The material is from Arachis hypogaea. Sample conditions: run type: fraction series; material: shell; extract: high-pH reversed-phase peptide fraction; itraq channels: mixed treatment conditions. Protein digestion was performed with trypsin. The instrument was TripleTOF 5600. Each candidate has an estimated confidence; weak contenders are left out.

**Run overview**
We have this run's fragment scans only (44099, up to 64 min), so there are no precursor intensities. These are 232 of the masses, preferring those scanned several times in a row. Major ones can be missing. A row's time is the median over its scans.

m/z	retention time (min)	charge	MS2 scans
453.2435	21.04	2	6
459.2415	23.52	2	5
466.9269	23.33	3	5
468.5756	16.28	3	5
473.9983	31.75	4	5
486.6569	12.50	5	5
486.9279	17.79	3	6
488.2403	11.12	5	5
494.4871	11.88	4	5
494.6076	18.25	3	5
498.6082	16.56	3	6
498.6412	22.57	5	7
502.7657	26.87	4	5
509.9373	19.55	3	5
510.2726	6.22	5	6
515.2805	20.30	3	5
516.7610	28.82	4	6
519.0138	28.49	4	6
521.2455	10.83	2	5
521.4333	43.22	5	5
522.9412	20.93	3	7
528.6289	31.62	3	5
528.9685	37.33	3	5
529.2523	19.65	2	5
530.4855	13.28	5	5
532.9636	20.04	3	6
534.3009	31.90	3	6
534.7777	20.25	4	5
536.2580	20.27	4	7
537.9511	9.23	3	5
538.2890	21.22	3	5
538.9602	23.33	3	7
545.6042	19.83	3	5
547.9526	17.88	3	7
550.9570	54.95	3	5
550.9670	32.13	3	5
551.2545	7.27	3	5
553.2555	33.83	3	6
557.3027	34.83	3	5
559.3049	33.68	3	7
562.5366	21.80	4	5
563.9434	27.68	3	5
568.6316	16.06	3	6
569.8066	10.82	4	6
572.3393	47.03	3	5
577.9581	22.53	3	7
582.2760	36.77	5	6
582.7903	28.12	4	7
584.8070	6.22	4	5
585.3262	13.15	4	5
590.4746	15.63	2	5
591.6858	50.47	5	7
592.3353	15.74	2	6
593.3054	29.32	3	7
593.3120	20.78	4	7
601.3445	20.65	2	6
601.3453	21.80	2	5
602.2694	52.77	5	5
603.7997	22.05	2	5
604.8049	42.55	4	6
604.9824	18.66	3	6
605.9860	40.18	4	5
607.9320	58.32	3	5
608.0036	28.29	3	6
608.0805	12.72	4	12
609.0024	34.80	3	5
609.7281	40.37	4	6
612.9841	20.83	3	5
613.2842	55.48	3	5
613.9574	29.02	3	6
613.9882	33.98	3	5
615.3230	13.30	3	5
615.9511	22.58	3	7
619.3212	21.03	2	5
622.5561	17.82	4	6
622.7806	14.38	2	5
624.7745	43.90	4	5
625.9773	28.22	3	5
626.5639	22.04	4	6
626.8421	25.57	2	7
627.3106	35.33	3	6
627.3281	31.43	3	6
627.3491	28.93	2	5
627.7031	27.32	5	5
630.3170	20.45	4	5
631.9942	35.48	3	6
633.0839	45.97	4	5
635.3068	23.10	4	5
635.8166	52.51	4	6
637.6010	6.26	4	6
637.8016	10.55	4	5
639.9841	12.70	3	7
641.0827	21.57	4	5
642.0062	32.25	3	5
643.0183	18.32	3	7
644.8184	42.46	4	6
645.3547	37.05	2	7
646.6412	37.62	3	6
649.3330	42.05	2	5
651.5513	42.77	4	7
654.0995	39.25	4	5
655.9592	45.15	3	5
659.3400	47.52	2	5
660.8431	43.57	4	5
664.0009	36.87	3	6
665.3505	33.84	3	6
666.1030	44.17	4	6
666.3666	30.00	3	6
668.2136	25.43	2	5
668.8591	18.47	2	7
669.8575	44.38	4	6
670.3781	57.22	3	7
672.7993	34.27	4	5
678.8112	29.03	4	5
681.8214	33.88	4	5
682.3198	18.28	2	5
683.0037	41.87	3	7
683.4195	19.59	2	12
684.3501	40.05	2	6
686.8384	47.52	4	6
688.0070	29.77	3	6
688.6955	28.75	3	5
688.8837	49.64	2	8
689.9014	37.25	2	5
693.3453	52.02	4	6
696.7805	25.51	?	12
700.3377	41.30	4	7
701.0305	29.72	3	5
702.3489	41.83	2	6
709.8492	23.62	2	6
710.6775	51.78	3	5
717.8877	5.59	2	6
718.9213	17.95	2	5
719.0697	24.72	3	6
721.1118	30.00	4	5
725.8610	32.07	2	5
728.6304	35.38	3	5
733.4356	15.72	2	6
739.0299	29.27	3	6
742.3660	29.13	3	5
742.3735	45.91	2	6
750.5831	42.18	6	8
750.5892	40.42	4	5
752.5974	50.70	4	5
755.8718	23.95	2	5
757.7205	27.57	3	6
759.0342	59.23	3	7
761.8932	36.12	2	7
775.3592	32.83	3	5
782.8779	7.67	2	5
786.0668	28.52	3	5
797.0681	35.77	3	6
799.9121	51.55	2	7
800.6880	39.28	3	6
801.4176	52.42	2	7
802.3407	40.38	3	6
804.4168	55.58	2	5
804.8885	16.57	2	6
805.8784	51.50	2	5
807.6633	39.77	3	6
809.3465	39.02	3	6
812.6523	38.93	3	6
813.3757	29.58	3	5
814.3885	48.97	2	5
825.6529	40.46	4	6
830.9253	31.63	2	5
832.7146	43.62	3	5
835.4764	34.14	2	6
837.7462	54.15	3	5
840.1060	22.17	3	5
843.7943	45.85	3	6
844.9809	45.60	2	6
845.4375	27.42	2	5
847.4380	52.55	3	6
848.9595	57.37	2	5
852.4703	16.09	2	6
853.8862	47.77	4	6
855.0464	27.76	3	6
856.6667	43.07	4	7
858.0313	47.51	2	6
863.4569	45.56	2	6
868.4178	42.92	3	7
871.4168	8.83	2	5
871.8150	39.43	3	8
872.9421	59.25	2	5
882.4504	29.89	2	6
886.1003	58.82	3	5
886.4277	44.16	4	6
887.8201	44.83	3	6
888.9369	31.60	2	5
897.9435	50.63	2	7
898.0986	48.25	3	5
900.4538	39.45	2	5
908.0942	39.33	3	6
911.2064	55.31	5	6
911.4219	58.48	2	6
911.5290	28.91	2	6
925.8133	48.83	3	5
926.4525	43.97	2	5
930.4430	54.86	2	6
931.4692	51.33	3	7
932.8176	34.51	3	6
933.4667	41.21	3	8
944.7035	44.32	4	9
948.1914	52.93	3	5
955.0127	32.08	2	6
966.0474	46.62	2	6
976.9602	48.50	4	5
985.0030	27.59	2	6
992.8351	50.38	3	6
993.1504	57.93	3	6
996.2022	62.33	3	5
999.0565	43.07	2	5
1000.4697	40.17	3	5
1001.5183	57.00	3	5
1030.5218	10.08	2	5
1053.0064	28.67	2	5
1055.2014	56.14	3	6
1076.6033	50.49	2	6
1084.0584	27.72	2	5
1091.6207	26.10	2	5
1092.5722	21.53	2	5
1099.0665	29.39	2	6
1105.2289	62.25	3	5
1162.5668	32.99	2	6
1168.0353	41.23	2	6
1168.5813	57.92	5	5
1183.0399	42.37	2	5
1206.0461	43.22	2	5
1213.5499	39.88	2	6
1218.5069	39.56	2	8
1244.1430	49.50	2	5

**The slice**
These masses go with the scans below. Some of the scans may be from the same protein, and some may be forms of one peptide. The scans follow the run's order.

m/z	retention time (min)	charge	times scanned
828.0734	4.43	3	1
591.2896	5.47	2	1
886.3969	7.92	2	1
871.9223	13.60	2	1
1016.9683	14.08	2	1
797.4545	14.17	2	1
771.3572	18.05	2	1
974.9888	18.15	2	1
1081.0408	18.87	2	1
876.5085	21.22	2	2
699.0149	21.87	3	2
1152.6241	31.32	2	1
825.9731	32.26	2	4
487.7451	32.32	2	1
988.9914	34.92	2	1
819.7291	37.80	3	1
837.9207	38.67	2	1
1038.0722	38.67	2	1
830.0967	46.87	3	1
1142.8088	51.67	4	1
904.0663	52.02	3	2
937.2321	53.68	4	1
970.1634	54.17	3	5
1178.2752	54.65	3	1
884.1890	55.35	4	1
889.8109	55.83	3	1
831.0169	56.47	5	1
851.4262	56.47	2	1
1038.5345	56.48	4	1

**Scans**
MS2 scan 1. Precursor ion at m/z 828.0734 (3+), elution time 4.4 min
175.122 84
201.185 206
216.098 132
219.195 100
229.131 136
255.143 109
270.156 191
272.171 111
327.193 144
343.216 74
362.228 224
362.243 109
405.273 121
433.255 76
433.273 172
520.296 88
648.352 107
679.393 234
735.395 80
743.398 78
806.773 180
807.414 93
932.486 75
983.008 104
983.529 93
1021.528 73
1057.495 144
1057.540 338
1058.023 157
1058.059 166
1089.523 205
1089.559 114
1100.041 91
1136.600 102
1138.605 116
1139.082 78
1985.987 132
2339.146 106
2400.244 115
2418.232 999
Identified fragments:
m/z 175.12: y1
m/z 255.14: y2-NH3
m/z 272.17: y2
m/z 362.23: b1
m/z 405.27: a2
m/z 433.27: b2
m/z 520.30: b3
m/z 648.35: b4
m/z 679.39: y7-CH4SO
m/z 735.40: b5
m/z 743.40: y7
m/z 932.49: b7-H2O
m/z 1021.53: b8
Proposed peptide: (+304.21)-GASQSQSATSATTTRPGVM(+15.99)APR (90%)

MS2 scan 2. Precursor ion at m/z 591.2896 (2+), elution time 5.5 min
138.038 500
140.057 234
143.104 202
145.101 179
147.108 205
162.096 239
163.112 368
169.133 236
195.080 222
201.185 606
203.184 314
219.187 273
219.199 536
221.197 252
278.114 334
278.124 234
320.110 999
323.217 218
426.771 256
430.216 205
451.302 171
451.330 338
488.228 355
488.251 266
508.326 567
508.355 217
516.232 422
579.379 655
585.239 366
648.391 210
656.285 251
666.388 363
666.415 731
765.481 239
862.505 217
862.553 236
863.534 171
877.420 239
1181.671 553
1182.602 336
Identified fragments: none
Proposed peptide: unknown

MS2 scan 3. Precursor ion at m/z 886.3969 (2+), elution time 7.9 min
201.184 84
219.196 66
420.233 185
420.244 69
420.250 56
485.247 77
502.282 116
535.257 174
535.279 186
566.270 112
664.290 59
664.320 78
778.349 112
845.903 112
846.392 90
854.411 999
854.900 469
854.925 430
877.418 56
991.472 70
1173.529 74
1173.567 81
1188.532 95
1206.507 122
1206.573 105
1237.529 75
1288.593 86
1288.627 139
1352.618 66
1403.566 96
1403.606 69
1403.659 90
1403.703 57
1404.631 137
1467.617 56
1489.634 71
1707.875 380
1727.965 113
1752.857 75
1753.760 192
Identified fragments:
m/z 420.24: b1
m/z 502.28: y4-CH4SO
m/z 535.26: b2
m/z 566.27: y4
m/z 664.32: b3
m/z 778.35: b4
m/z 877.42: b5
m/z 991.47: b6
m/z 1173.57: y10-CH4SO
m/z 1188.53: b8-H2O
m/z 1206.57: b8
m/z 1288.59: y11-CH4SO
Proposed peptide: (+304.21)-DDENVNSQPFM(+15.99)R (99%)

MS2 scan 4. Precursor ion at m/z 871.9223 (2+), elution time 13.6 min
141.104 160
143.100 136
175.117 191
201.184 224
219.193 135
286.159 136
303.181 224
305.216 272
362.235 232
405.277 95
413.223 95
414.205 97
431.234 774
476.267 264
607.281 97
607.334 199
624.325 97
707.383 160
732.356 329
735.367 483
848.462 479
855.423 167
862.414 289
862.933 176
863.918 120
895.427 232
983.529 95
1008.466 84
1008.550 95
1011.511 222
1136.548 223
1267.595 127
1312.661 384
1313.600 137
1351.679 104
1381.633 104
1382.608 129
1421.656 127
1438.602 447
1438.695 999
Identified fragments:
m/z 175.12: y1
m/z 303.18: y2
m/z 362.24: b1
m/z 413.22: y3-H2O
m/z 414.21: y3-NH3
m/z 431.23: y3
m/z 476.27: b2
m/z 732.36: y6
m/z 735.37: b4
m/z 848.46: b5
m/z 862.93: precursor-H2O++
m/z 895.43: y7
m/z 1011.51: b6
m/z 1136.55: y9
m/z 1267.60: y10
m/z 1312.66: b9
m/z 1381.63: y11
Proposed peptide: (+304.21)-GNMQLYSVDQQR (99%)

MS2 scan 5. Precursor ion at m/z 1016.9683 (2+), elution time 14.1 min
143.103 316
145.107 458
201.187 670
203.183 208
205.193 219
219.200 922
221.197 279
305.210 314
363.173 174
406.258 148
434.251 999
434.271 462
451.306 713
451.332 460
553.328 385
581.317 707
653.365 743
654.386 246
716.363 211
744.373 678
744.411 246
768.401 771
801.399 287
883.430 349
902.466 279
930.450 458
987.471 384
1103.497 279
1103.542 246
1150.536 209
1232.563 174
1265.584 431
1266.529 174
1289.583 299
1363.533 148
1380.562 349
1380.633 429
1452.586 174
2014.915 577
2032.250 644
Identified fragments:
m/z 305.21: intact tag
m/z 406.26: a1
m/z 434.25: b1
m/z 553.33: a2
m/z 581.32: b2
m/z 653.37: y3
m/z 744.37: b3
m/z 768.40: y4
m/z 801.40: b4
m/z 883.43: y5
m/z 930.45: b5
m/z 987.47: b6
m/z 1103.50: y7
m/z 1150.54: b7
m/z 1232.56: y8
m/z 1265.58: b8
m/z 1289.58: y9
Proposed peptide: (+304.21)-EFYGEGYDDSDK(+304.21) (99%)

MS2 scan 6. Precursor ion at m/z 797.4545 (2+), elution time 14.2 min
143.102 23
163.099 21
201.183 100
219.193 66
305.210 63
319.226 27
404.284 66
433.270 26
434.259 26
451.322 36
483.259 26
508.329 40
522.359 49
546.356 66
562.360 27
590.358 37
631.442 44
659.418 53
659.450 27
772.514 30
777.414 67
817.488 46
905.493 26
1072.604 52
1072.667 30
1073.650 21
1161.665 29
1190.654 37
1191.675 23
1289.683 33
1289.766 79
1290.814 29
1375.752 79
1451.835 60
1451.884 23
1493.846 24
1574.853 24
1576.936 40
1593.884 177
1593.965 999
Identified fragments:
m/z 404.28: b1
m/z 451.32: y1
m/z 562.36: a2
m/z 590.36: b2
m/z 817.49: b4
m/z 905.49: y6
m/z 1190.65: y8
Proposed peptide: (+304.21)-VWVQPGDGK(+304.21) (90%)

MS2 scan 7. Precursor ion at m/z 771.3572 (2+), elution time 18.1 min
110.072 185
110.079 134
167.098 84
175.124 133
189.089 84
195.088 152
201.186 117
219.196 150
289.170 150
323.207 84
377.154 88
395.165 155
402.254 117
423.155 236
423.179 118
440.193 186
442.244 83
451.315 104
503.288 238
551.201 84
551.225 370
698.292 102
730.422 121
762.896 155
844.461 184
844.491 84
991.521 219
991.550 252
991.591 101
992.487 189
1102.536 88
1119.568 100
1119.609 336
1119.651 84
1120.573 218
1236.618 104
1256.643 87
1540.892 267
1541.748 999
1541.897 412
Identified fragments:
m/z 110.07: H immonium
m/z 395.17: a4
m/z 423.16: b4
m/z 503.29: y5
m/z 551.23: b5
m/z 698.29: b6
m/z 730.42: y7
m/z 844.46: y8
m/z 991.52: y9
m/z 1119.61: y10
m/z 1256.64: y11
m/z 1541.75: precursor
Proposed peptide: (+42.01)-ADGHQFNNITLGGR (90%)

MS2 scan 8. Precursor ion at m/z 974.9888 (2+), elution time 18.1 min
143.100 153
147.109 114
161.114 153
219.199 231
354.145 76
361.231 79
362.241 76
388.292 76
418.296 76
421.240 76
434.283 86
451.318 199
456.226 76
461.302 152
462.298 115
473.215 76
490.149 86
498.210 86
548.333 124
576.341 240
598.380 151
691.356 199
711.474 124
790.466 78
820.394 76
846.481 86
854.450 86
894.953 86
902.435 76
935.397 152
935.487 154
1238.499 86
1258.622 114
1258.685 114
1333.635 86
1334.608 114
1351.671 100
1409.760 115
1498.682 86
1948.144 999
Identified fragments:
m/z 362.24: b1
m/z 434.28: y1-NH3
m/z 451.32: y1
m/z 461.30: b2
m/z 548.33: a3
m/z 576.34: b3
m/z 598.38: y2
m/z 691.36: b4
m/z 711.47: y3
m/z 820.39: b5
m/z 1258.62: y8
m/z 1498.68: b11
Proposed peptide: (+304.21)-GVDDEDESSIFK(+304.21) (99%)

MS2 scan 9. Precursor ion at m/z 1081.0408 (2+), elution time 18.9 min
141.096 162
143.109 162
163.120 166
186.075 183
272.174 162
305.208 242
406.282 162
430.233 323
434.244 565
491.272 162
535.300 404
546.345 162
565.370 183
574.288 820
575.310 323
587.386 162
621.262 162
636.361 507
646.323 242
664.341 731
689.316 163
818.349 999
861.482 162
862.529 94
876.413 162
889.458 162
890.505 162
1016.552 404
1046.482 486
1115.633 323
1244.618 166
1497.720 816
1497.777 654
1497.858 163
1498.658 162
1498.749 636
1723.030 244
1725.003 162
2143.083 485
Identified fragments:
m/z 430.23: y4
m/z 434.24: b1
m/z 535.30: b2
m/z 565.37: int(PGVVVL)
m/z 574.29: y6
m/z 636.36: a3
m/z 646.32: b3-H2O
m/z 664.34: b3
m/z 689.32: y7
m/z 818.35: y8
m/z 1016.55: b7
m/z 1046.48: y10
m/z 1115.63: b8
m/z 1244.62: y12
m/z 1497.78: y15
Proposed peptide: (+304.21)-ETEPGVVVLDEDGSPASR (99%)

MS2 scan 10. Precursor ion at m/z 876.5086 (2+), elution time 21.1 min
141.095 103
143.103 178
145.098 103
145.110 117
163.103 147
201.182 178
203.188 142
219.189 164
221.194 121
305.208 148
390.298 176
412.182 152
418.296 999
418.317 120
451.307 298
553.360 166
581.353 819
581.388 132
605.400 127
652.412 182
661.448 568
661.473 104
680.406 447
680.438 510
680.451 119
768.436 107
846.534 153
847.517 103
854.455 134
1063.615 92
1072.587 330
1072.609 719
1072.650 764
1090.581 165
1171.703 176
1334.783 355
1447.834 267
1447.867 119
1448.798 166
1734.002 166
Identified fragments:
m/z 390.30: a1
m/z 412.18: int(PEGQ)
m/z 418.30: b1
m/z 553.36: a2
m/z 581.35: b2
m/z 661.45: y3
m/z 680.44: b3
m/z 846.53: y5
m/z 1072.65: y7
m/z 1171.70: y8
m/z 1334.78: y9
Proposed peptide: (+304.21)-IYVPEGQPLK(+304.21) (98%)

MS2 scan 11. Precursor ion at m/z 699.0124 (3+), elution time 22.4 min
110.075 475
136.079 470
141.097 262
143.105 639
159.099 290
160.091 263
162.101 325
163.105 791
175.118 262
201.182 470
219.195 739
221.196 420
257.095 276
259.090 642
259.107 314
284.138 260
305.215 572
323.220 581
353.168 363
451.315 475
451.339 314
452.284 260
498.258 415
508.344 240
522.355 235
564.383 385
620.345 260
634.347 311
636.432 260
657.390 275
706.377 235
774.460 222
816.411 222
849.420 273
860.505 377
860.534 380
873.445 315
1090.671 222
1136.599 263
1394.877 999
Identified fragments: none
Proposed peptide: no peptide assigned

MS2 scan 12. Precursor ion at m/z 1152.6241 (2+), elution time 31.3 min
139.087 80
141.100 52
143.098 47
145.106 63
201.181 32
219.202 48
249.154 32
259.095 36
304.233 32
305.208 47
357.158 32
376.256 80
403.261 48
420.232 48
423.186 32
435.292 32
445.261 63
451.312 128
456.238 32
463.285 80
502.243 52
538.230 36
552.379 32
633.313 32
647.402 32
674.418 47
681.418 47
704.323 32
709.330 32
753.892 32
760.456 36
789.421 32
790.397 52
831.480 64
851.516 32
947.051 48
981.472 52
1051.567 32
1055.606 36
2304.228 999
Identified fragments:
m/z 376.26: b1
m/z 435.29: a2
m/z 451.31: y1
m/z 463.29: b2
m/z 681.42: y3
m/z 760.46: b5
m/z 831.48: b6
m/z 851.52: y5
m/z 1051.57: b8
Proposed peptide: (+304.21)-ASPLSAGYDLSSAVETK(+304.21) (99%)

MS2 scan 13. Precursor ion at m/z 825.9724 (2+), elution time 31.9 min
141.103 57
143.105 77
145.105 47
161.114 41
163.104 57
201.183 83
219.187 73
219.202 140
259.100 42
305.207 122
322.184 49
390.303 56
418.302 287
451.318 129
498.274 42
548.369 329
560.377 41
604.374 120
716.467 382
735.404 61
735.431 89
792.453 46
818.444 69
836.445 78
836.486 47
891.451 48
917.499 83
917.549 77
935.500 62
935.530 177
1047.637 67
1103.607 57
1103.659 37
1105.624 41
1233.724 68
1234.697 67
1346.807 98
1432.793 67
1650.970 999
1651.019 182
Identified fragments:
m/z 390.30: a1
m/z 418.30: b1
m/z 451.32: y1
m/z 548.37: y2
m/z 604.37: b2
m/z 716.47: y4
m/z 735.40: b3
m/z 818.44: b4-H2O
m/z 935.53: b5
m/z 1047.64: y7
m/z 1103.61: b7
Proposed peptide: (+304.21)-IWMTVPAPK(+304.21) (99%)

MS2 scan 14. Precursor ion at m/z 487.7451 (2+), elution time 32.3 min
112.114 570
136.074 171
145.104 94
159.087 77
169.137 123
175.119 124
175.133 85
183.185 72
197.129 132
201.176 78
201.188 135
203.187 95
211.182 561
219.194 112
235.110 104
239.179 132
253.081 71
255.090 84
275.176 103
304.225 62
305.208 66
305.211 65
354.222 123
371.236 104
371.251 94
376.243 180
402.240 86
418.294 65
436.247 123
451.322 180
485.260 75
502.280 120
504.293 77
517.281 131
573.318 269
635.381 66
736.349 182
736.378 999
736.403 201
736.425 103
Identified fragments: none
Proposed peptide: none found

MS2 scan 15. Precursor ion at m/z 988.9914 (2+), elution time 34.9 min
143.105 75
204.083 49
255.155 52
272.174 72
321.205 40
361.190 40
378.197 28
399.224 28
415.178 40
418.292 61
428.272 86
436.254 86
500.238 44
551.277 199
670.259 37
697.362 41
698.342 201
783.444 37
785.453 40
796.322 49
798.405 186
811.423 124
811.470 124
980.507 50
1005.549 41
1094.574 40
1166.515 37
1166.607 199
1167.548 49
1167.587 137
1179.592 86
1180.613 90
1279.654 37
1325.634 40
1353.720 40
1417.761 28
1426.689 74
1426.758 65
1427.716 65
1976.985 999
Identified fragments:
m/z 272.17: y2
m/z 436.25: b1
m/z 551.28: b2
m/z 698.34: b3
m/z 798.41: y8
m/z 811.42: b4
m/z 1179.59: b8
m/z 1279.65: y13
m/z 1976.99: precursor
Proposed peptide: (+304.21)-MDFIPGVDGPSEGVPR (90%)

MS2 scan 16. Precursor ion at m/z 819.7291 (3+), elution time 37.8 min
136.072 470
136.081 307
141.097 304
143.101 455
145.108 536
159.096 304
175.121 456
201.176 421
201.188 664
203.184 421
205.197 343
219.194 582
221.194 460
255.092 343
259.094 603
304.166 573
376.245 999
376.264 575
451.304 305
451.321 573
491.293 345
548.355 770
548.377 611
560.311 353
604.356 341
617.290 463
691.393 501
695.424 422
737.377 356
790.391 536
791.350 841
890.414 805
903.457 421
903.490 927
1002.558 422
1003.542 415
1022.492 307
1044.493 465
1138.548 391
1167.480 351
Identified fragments:
m/z 175.12: y1
m/z 491.29: b1
m/z 560.31: b2-H2O
m/z 617.29: y5
m/z 790.39: b4
m/z 791.35: y7
m/z 890.41: y8
m/z 903.49: b5
m/z 1002.56: b6
m/z 1138.55: y10
Proposed peptide: (+304.21)-WSPDLVTESTFVSSPEESR (99%)

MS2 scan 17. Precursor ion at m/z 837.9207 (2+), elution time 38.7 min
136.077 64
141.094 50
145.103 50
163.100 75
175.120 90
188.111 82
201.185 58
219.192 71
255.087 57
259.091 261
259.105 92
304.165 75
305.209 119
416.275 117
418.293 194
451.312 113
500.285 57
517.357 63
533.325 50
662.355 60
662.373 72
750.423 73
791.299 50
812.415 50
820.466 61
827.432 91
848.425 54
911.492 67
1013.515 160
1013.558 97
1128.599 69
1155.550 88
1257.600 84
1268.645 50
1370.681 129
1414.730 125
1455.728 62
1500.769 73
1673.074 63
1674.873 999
Identified fragments:
m/z 175.12: y1
m/z 304.17: y2
m/z 418.29: b1
m/z 500.29: y4
m/z 662.37: b3
m/z 827.43: y7
m/z 1013.52: y8
m/z 1257.60: y10
m/z 1500.77: b10
Proposed peptide: (+304.21)-LEDWPVMPVER (99%)

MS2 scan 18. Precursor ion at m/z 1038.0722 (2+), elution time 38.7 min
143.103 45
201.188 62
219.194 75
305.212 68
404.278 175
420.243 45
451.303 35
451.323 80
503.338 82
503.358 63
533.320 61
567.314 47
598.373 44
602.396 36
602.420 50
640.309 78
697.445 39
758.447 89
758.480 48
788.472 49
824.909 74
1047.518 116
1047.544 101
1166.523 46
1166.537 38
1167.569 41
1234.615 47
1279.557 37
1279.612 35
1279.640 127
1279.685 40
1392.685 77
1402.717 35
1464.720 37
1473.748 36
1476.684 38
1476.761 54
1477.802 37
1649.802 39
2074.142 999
Identified fragments:
m/z 305.21: intact tag
m/z 404.28: b1
m/z 451.32: y1
m/z 503.36: b2
m/z 602.42: b3
m/z 697.45: y3
m/z 788.47: b5
m/z 1279.64: b9
m/z 1402.72: y9
m/z 1473.75: y10
m/z 1477.80: b11
Proposed peptide: (+304.21)-VVVAN(+0.98)NFDDVVFK(+304.21) (95%)

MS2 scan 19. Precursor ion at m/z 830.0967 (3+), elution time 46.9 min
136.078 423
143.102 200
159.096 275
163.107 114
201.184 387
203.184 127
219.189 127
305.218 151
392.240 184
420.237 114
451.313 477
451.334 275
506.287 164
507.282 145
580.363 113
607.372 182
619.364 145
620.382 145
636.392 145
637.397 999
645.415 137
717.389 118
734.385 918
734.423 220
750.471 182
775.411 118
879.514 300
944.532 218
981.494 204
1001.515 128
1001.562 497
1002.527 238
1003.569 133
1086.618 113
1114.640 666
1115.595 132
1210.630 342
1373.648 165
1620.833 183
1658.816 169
Identified fragments:
m/z 136.08: Y immonium
m/z 392.24: b1
m/z 451.31: y1
m/z 506.29: b2
m/z 619.36: b3
m/z 620.38: y2-NH3
m/z 637.40: y2
m/z 734.39: b4
m/z 750.47: y3
m/z 879.51: y4
m/z 944.53: b6
m/z 1001.56: b7
m/z 1114.64: b8
m/z 1210.63: y7
Proposed peptide: (+304.21)-SNIDPLGLYSDEEIWK(+304.21) picked at isotope +1 (99%)

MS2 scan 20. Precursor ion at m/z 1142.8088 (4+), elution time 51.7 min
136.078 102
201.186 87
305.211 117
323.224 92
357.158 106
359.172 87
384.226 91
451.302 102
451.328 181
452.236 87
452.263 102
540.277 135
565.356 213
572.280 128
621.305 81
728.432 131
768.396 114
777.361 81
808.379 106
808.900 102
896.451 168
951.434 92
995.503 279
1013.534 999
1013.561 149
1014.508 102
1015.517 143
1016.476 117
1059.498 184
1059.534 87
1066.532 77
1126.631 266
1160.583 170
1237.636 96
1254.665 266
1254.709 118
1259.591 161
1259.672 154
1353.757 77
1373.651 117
Identified fragments:
m/z 136.08: Y immonium
m/z 305.21: intact tag
m/z 359.17: int(QMV)
m/z 540.28: int(PTNVQ)
m/z 565.36: y2
m/z 728.43: y3
m/z 768.40: b5
m/z 896.45: b6
m/z 1013.53: y6
m/z 1059.50: b7
m/z 1126.63: y7
m/z 1237.64: y8-NH3
m/z 1254.67: y8
m/z 1353.76: y9
m/z 1373.65: b10
Proposed peptide: (+304.21)-M(+15.99)GGTTQYTVNNQMVNATLMNIADNPTNVQLPGMYNK(+304.21) (90%)

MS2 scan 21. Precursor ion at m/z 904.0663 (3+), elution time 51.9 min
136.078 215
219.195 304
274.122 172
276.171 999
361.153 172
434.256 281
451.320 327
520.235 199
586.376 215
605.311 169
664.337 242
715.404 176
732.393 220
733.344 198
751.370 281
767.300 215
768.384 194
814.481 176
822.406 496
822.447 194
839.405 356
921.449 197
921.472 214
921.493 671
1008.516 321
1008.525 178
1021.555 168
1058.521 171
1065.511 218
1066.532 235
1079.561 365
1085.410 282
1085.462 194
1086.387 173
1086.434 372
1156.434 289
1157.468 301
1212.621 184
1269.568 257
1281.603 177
Identified fragments:
m/z 276.17: y2
m/z 434.26: b1
m/z 520.24: y4
m/z 664.34: b3
m/z 751.37: b4
m/z 822.41: b5
m/z 921.49: b6
m/z 1008.52: b7
m/z 1085.41: y9
m/z 1212.62: b9
m/z 1281.60: b10-H2O
Proposed peptide: (+304.21)-ETESAVSGFSAALAGFDMDEDTR (90%)

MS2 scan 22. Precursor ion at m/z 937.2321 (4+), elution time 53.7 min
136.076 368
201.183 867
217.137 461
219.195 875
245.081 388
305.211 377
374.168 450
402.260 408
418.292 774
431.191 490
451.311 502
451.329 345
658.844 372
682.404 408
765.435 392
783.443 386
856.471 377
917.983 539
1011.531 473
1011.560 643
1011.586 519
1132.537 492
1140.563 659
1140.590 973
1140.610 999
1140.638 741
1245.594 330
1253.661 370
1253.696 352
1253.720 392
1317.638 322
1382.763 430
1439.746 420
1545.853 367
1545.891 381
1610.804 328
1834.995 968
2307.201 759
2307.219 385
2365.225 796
Identified fragments:
m/z 136.08: Y immonium
m/z 305.21: intact tag
m/z 374.17: int(PFE)
m/z 418.29: b1
m/z 431.19: int(EGPF)
m/z 451.31: y1
m/z 682.40: b3
m/z 765.44: b4-H2O
m/z 783.44: b4
m/z 856.47: y4
m/z 917.98: y11++
m/z 1011.56: b6
m/z 1140.61: b7
m/z 1253.70: b8
m/z 1439.75: b10
m/z 1545.89: y8
m/z 1835.00: y11
m/z 2307.22: y15
Proposed peptide: (+304.21)-LTYTLDEIEGPFEVSSDGTVK(+304.21)FEEK(+304.21) (90%)

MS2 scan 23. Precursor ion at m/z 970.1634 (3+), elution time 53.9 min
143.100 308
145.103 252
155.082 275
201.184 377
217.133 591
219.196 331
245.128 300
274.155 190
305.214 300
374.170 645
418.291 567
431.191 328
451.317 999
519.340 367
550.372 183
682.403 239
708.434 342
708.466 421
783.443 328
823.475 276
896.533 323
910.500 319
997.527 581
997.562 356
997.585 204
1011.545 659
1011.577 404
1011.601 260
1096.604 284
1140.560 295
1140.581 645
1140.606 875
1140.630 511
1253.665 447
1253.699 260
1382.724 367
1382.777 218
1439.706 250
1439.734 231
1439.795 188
Relative to scan 22, the neutral mass is about 837.43 Da lighter. Shared peaks include that scan's b1, b3, b4, b6, b7, b8, b10 and y1. Moved by the same mass: scan 22's y8 to 708.47 (y4 here), y11 to 997.56 (y7 here).
Identified fragments:
m/z 155.08: int(GP)
m/z 217.13: int(PF-CO)
m/z 245.13: int(PF)
m/z 374.17: int(PFE)
m/z 418.29: b1
m/z 431.19: int(EGPF)
m/z 451.32: y1
m/z 519.34: b2
m/z 550.37: y2
m/z 682.40: b3
m/z 708.47: y4
m/z 783.44: b4
m/z 823.48: y5
m/z 896.53: b5
m/z 910.50: y6
m/z 997.56: y7
m/z 1011.58: b6
m/z 1096.60: y8
m/z 1140.61: b7
m/z 1253.70: b8
m/z 1382.72: b9
m/z 1439.73: b10
Proposed peptide: (+304.21)-LTYTLDEIEGPFEVSSDGTVK(+304.21) (99%)

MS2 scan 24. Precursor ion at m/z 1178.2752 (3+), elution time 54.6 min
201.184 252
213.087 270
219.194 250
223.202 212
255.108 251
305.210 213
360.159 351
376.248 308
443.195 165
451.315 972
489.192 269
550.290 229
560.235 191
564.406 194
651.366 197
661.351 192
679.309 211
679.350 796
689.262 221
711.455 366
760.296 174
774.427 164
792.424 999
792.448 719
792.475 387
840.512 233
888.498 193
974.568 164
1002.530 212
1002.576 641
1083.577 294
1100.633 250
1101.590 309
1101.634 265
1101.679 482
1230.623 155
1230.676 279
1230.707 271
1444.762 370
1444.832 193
Identified fragments:
m/z 213.09: int(PD)
m/z 305.21: intact tag
m/z 376.25: b1
m/z 451.32: y1
m/z 560.24: int(PDFEA)
m/z 564.41: y2
m/z 661.35: b4-H2O
m/z 679.35: b4
m/z 774.43: b5-H2O
m/z 792.42: y11-NH3++
m/z 792.45: b5
m/z 840.51: y4
m/z 1002.58: b7
m/z 1083.58: y6
m/z 1101.63: b8
m/z 1230.68: y7
Proposed peptide: (+304.21)-ASSELPLVGNTAPDFEAEAVFDQEFIK(+304.21) (90%)

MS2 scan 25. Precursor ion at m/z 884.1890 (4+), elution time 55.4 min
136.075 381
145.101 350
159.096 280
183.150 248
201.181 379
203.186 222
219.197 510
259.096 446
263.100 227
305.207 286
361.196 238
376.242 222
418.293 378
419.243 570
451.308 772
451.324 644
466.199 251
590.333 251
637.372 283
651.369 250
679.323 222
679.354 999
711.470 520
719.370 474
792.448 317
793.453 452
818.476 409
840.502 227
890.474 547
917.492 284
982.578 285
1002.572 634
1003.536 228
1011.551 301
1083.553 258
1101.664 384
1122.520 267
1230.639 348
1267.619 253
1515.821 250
Identified fragments:
m/z 451.32: y1
m/z 679.35: b4
m/z 711.47: y3
m/z 792.45: b5
m/z 793.45: b5 13C
m/z 840.50: y4
m/z 1002.57: b7
m/z 1101.66: b8
Proposed peptide: (+304.21)-ASSELPLVGNTAPDFEAEAVFDQEFIK(+304.21) picked at isotope +1 (50%); or (+304.21)-ASSELPLVGN(+0.98)TAPDFEAEAVFDQEFIK(+304.21) (30%); or (+304.21)-ASSELPLVGNTAPDFEAEAVFDQ(+0.98)EFIK(+304.21) (5%)

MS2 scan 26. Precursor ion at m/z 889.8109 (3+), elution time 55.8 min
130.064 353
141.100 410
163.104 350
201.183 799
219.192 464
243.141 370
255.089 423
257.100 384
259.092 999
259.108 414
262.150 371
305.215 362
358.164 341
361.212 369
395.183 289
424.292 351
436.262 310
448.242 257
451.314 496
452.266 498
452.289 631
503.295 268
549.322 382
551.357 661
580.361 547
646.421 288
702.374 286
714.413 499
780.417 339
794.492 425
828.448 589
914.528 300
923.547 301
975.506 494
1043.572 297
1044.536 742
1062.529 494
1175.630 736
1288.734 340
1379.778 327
Identified fragments:
m/z 305.22: intact tag
m/z 424.29: a1
m/z 451.31: y1
m/z 452.29: b1
m/z 551.36: b2
m/z 580.36: y2
m/z 714.41: b3
m/z 794.49: y4
m/z 828.45: b4
m/z 923.55: y5
m/z 975.51: b5
m/z 1044.54: b6-H2O
m/z 1175.63: b7
m/z 1288.73: b8
m/z 1379.78: y11
Proposed peptide: (+304.21)-FVYNFSIIGGTGLAETLEK(+304.21) (99%)

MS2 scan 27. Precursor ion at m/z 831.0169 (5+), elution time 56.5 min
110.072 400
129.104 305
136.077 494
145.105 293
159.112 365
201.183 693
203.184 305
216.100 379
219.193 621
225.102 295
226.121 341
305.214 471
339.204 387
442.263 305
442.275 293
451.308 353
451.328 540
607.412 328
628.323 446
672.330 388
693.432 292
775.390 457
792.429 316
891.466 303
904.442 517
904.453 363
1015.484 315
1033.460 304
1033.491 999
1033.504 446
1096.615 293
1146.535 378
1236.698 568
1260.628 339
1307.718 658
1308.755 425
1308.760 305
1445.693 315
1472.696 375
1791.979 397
Identified fragments:
m/z 110.07: H immonium
m/z 305.21: intact tag
m/z 442.28: b1
m/z 607.41: y2
m/z 628.32: b3
m/z 672.33: b9-H2O++
m/z 775.39: b4
m/z 904.44: b5
m/z 1015.48: b6-H2O
m/z 1033.49: b6
m/z 1236.70: y7
m/z 1260.63: b8
m/z 1307.72: y8
m/z 1472.70: b10-H2O
m/z 1791.98: y12
Proposed peptide: (+304.21)-HGEFEELNTEILGVSVDSVFSHLAWVQTDRK(+304.21) (90%)

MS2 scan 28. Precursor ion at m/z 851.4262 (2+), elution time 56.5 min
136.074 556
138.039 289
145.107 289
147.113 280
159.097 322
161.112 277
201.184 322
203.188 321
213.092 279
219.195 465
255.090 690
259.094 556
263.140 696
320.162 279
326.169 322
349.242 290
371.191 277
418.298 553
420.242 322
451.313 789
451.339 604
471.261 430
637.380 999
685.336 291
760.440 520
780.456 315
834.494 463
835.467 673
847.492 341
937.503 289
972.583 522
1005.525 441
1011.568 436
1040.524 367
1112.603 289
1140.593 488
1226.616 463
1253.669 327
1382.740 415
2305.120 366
Compared with scan 23, this peptide measures about 1206.63 Da lighter. Recurring here: that scan's b1, b6 and b9.
Identified fragments:
m/z 136.07: Y immonium
m/z 263.14: y2
m/z 320.16: y3
m/z 418.30: b1
m/z 1011.57: b6
m/z 1382.74: b9
Proposed peptide: (+304.21)-LTYTLDEIEGPF (99%)

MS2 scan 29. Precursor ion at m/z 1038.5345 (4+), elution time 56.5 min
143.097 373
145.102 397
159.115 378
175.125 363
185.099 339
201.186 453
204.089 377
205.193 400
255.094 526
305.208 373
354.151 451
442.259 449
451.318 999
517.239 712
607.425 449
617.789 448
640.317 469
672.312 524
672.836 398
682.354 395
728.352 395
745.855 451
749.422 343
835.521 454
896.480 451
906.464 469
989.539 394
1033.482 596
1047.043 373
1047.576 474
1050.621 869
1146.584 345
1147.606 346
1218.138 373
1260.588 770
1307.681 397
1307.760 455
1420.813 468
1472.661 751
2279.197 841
Identified fragments:
m/z 305.21: intact tag
m/z 451.32: y1
m/z 517.24: b6++
m/z 607.43: y2
m/z 745.86: b10++
m/z 896.48: y12++
m/z 989.54: y14++
m/z 1033.48: b6
m/z 1047.04: y15++
m/z 1050.62: y6
m/z 1146.58: b7
m/z 1218.14: y19++
m/z 1260.59: b8
m/z 1307.76: y8
m/z 1420.81: y9
m/z 1472.66: b10-H2O
m/z 2279.20: y17
Proposed peptide: (+304.21)-HGEFEELNTEILGVSVDSVFSHLAWVQTDRK(+304.21) (90%)

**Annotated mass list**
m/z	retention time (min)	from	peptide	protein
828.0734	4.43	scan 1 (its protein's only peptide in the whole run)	(+304.21)-GASQSQSATSATTTRPGVM(+15.99)APR	MLO (rests on one peptide)
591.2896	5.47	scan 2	unknown	-
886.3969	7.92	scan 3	(+304.21)-DDENVNSQPFM(+15.99)R	Ribulose bisphosphate carboxylase large chain (A0A445AH34)
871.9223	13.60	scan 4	(+304.21)-GNMQLYSVDQQR	Clathrin heavy chain (A0A445C5B9)
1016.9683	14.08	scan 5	(+304.21)-EFYGEGYDDSDK(+304.21)	UDP-glucuronate decarboxylase (A0A445E4X9)
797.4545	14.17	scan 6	(+304.21)-VWVQPGDGK(+304.21)	V-type proton ATPase subunit S1/VOA1 transmembrane domain-containing protein (A0A445A7D3)
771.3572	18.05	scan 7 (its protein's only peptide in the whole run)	(+42.01)-ADGHQFNNITLGGR	FACT complex subunit SSRP1 (A0A444X808) (rests on one peptide)
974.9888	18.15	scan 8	(+304.21)-GVDDEDESSIFK(+304.21)	V-type proton ATPase subunit S1/VOA1 transmembrane domain-containing protein (A0A445A7D3)
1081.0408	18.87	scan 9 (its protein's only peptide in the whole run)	(+304.21)-ETEPGVVVLDEDGSPASR	Amidase domain-containing protein (A0A444WXX6) (rests on one peptide)
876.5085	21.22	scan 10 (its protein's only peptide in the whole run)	(+304.21)-IYVPEGQPLK(+304.21)	pyruvate decarboxylase (A0A445DF95) (rests on one peptide)
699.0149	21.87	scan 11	unknown	-
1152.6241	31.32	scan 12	(+304.21)-ASPLSAGYDLSSAVETK(+304.21)	Deoxyuridine 5'-triphosphate nucleotidohydrolase (A0A445C6R4)
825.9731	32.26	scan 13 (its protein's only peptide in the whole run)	(+304.21)-IWMTVPAPK(+304.21)	Aldehyde dehydrogenase family 7 member A1 (A0A445A1D6) (rests on one peptide)
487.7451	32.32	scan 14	unknown	-
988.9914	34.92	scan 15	(+304.21)-MDFIPGVDGPSEGVPR	UDP-glucuronate decarboxylase (A0A445E4X9)
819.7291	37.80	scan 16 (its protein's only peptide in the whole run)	(+304.21)-WSPDLVTESTFVSSPEESR	GRAM domain-containing protein (A0A444WW66) (rests on one peptide)
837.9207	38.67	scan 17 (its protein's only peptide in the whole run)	(+304.21)-LEDWPVMPVER	Amine oxidase (A0A444Z768) (rests on one peptide)
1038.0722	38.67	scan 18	(+304.21)-VVVAN(+0.98)NFDDVVFK(+304.21)	Protein disulfide-isomerase (A0A445C9Y8)
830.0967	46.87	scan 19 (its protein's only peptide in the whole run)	(+304.21)-SNIDPLGLYSDEEIWK(+304.21) picked at isotope +1	ABC-type xenobiotic transporter (A0A445DIM0) (rests on one peptide)
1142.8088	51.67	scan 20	(+304.21)-M(+15.99)GGTTQYTVNNQMVNATLMNIADNPTNVQLPGMYNK(+304.21)	Ribulose bisphosphate carboxylase/oxygenase activase, chloroplastic (A0A444YCV9)
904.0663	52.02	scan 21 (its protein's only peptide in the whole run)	(+304.21)-ETESAVSGFSAALAGFDMDEDTR	Protein ROOT HAIR DEFECTIVE 3 homolog (A0A444XDZ6) (rests on one peptide)
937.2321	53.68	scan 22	(+304.21)-LTYTLDEIEGPFEVSSDGTVK(+304.21)FEEK(+304.21)	33 kDa subunit of oxygen evolving system of photosystem II (A0A445C3D7)
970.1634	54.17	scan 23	(+304.21)-LTYTLDEIEGPFEVSSDGTVK(+304.21)	33 kDa subunit of oxygen evolving system of photosystem II (A0A445C3D7)
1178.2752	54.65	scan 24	(+304.21)-ASSELPLVGNTAPDFEAEAVFDQEFIK(+304.21)	thioredoxin-dependent peroxiredoxin (A0A445E7Y2)
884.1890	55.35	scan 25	(+304.21)-ASSELPLVGNTAPDFEAEAVFDQEFIK(+304.21) picked at isotope +1 (modification uncertain)	thioredoxin-dependent peroxiredoxin (A0A445E7Y2)
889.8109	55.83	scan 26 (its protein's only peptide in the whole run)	(+304.21)-FVYNFSIIGGTGLAETLEK(+304.21)	Bet v I/Major latex protein domain-containing protein (A0A444ZFJ7) (rests on one peptide)
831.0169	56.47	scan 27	(+304.21)-HGEFEELNTEILGVSVDSVFSHLAWVQTDRK(+304.21)	a variant or close relative of thioredoxin-dependent peroxiredoxin (A0A445E7Y2)
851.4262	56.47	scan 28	(+304.21)-LTYTLDEIEGPF	33 kDa subunit of oxygen evolving system of photosystem II (A0A445C3D7)
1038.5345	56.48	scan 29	(+304.21)-HGEFEELNTEILGVSVDSVFSHLAWVQTDRK(+304.21)	a variant or close relative of thioredoxin-dependent peroxiredoxin (A0A445E7Y2)

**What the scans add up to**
- Scans 5 and 15: 2 peptides of UDP-glucuronate decarboxylase (Ahy_A03g016988, A0A445E4X9). These scans cover residues 225-240 and 334-345 of its 394 residues.
- Scans 6 and 8: 2 peptides of V-type proton ATPase subunit S1/VOA1 transmembrane domain-containing protein (Ahy_B03g067646, A0A445A7D3). These scans cover residues 124-135 and 313-321 of its 792 residues.
- Scans 22, 23 and 28: 3 peptides of 33 kDa subunit of oxygen evolving system of photosystem II (Ahy_A07g031238, A0A445C3D7). These scans cover residues 370-394 of its 536 residues.
- Scans 24, 25, 27 and 29: 2 peptides of thioredoxin-dependent peroxiredoxin (Ahy_A02g005667, A0A445E7Y2) or of its close relatives.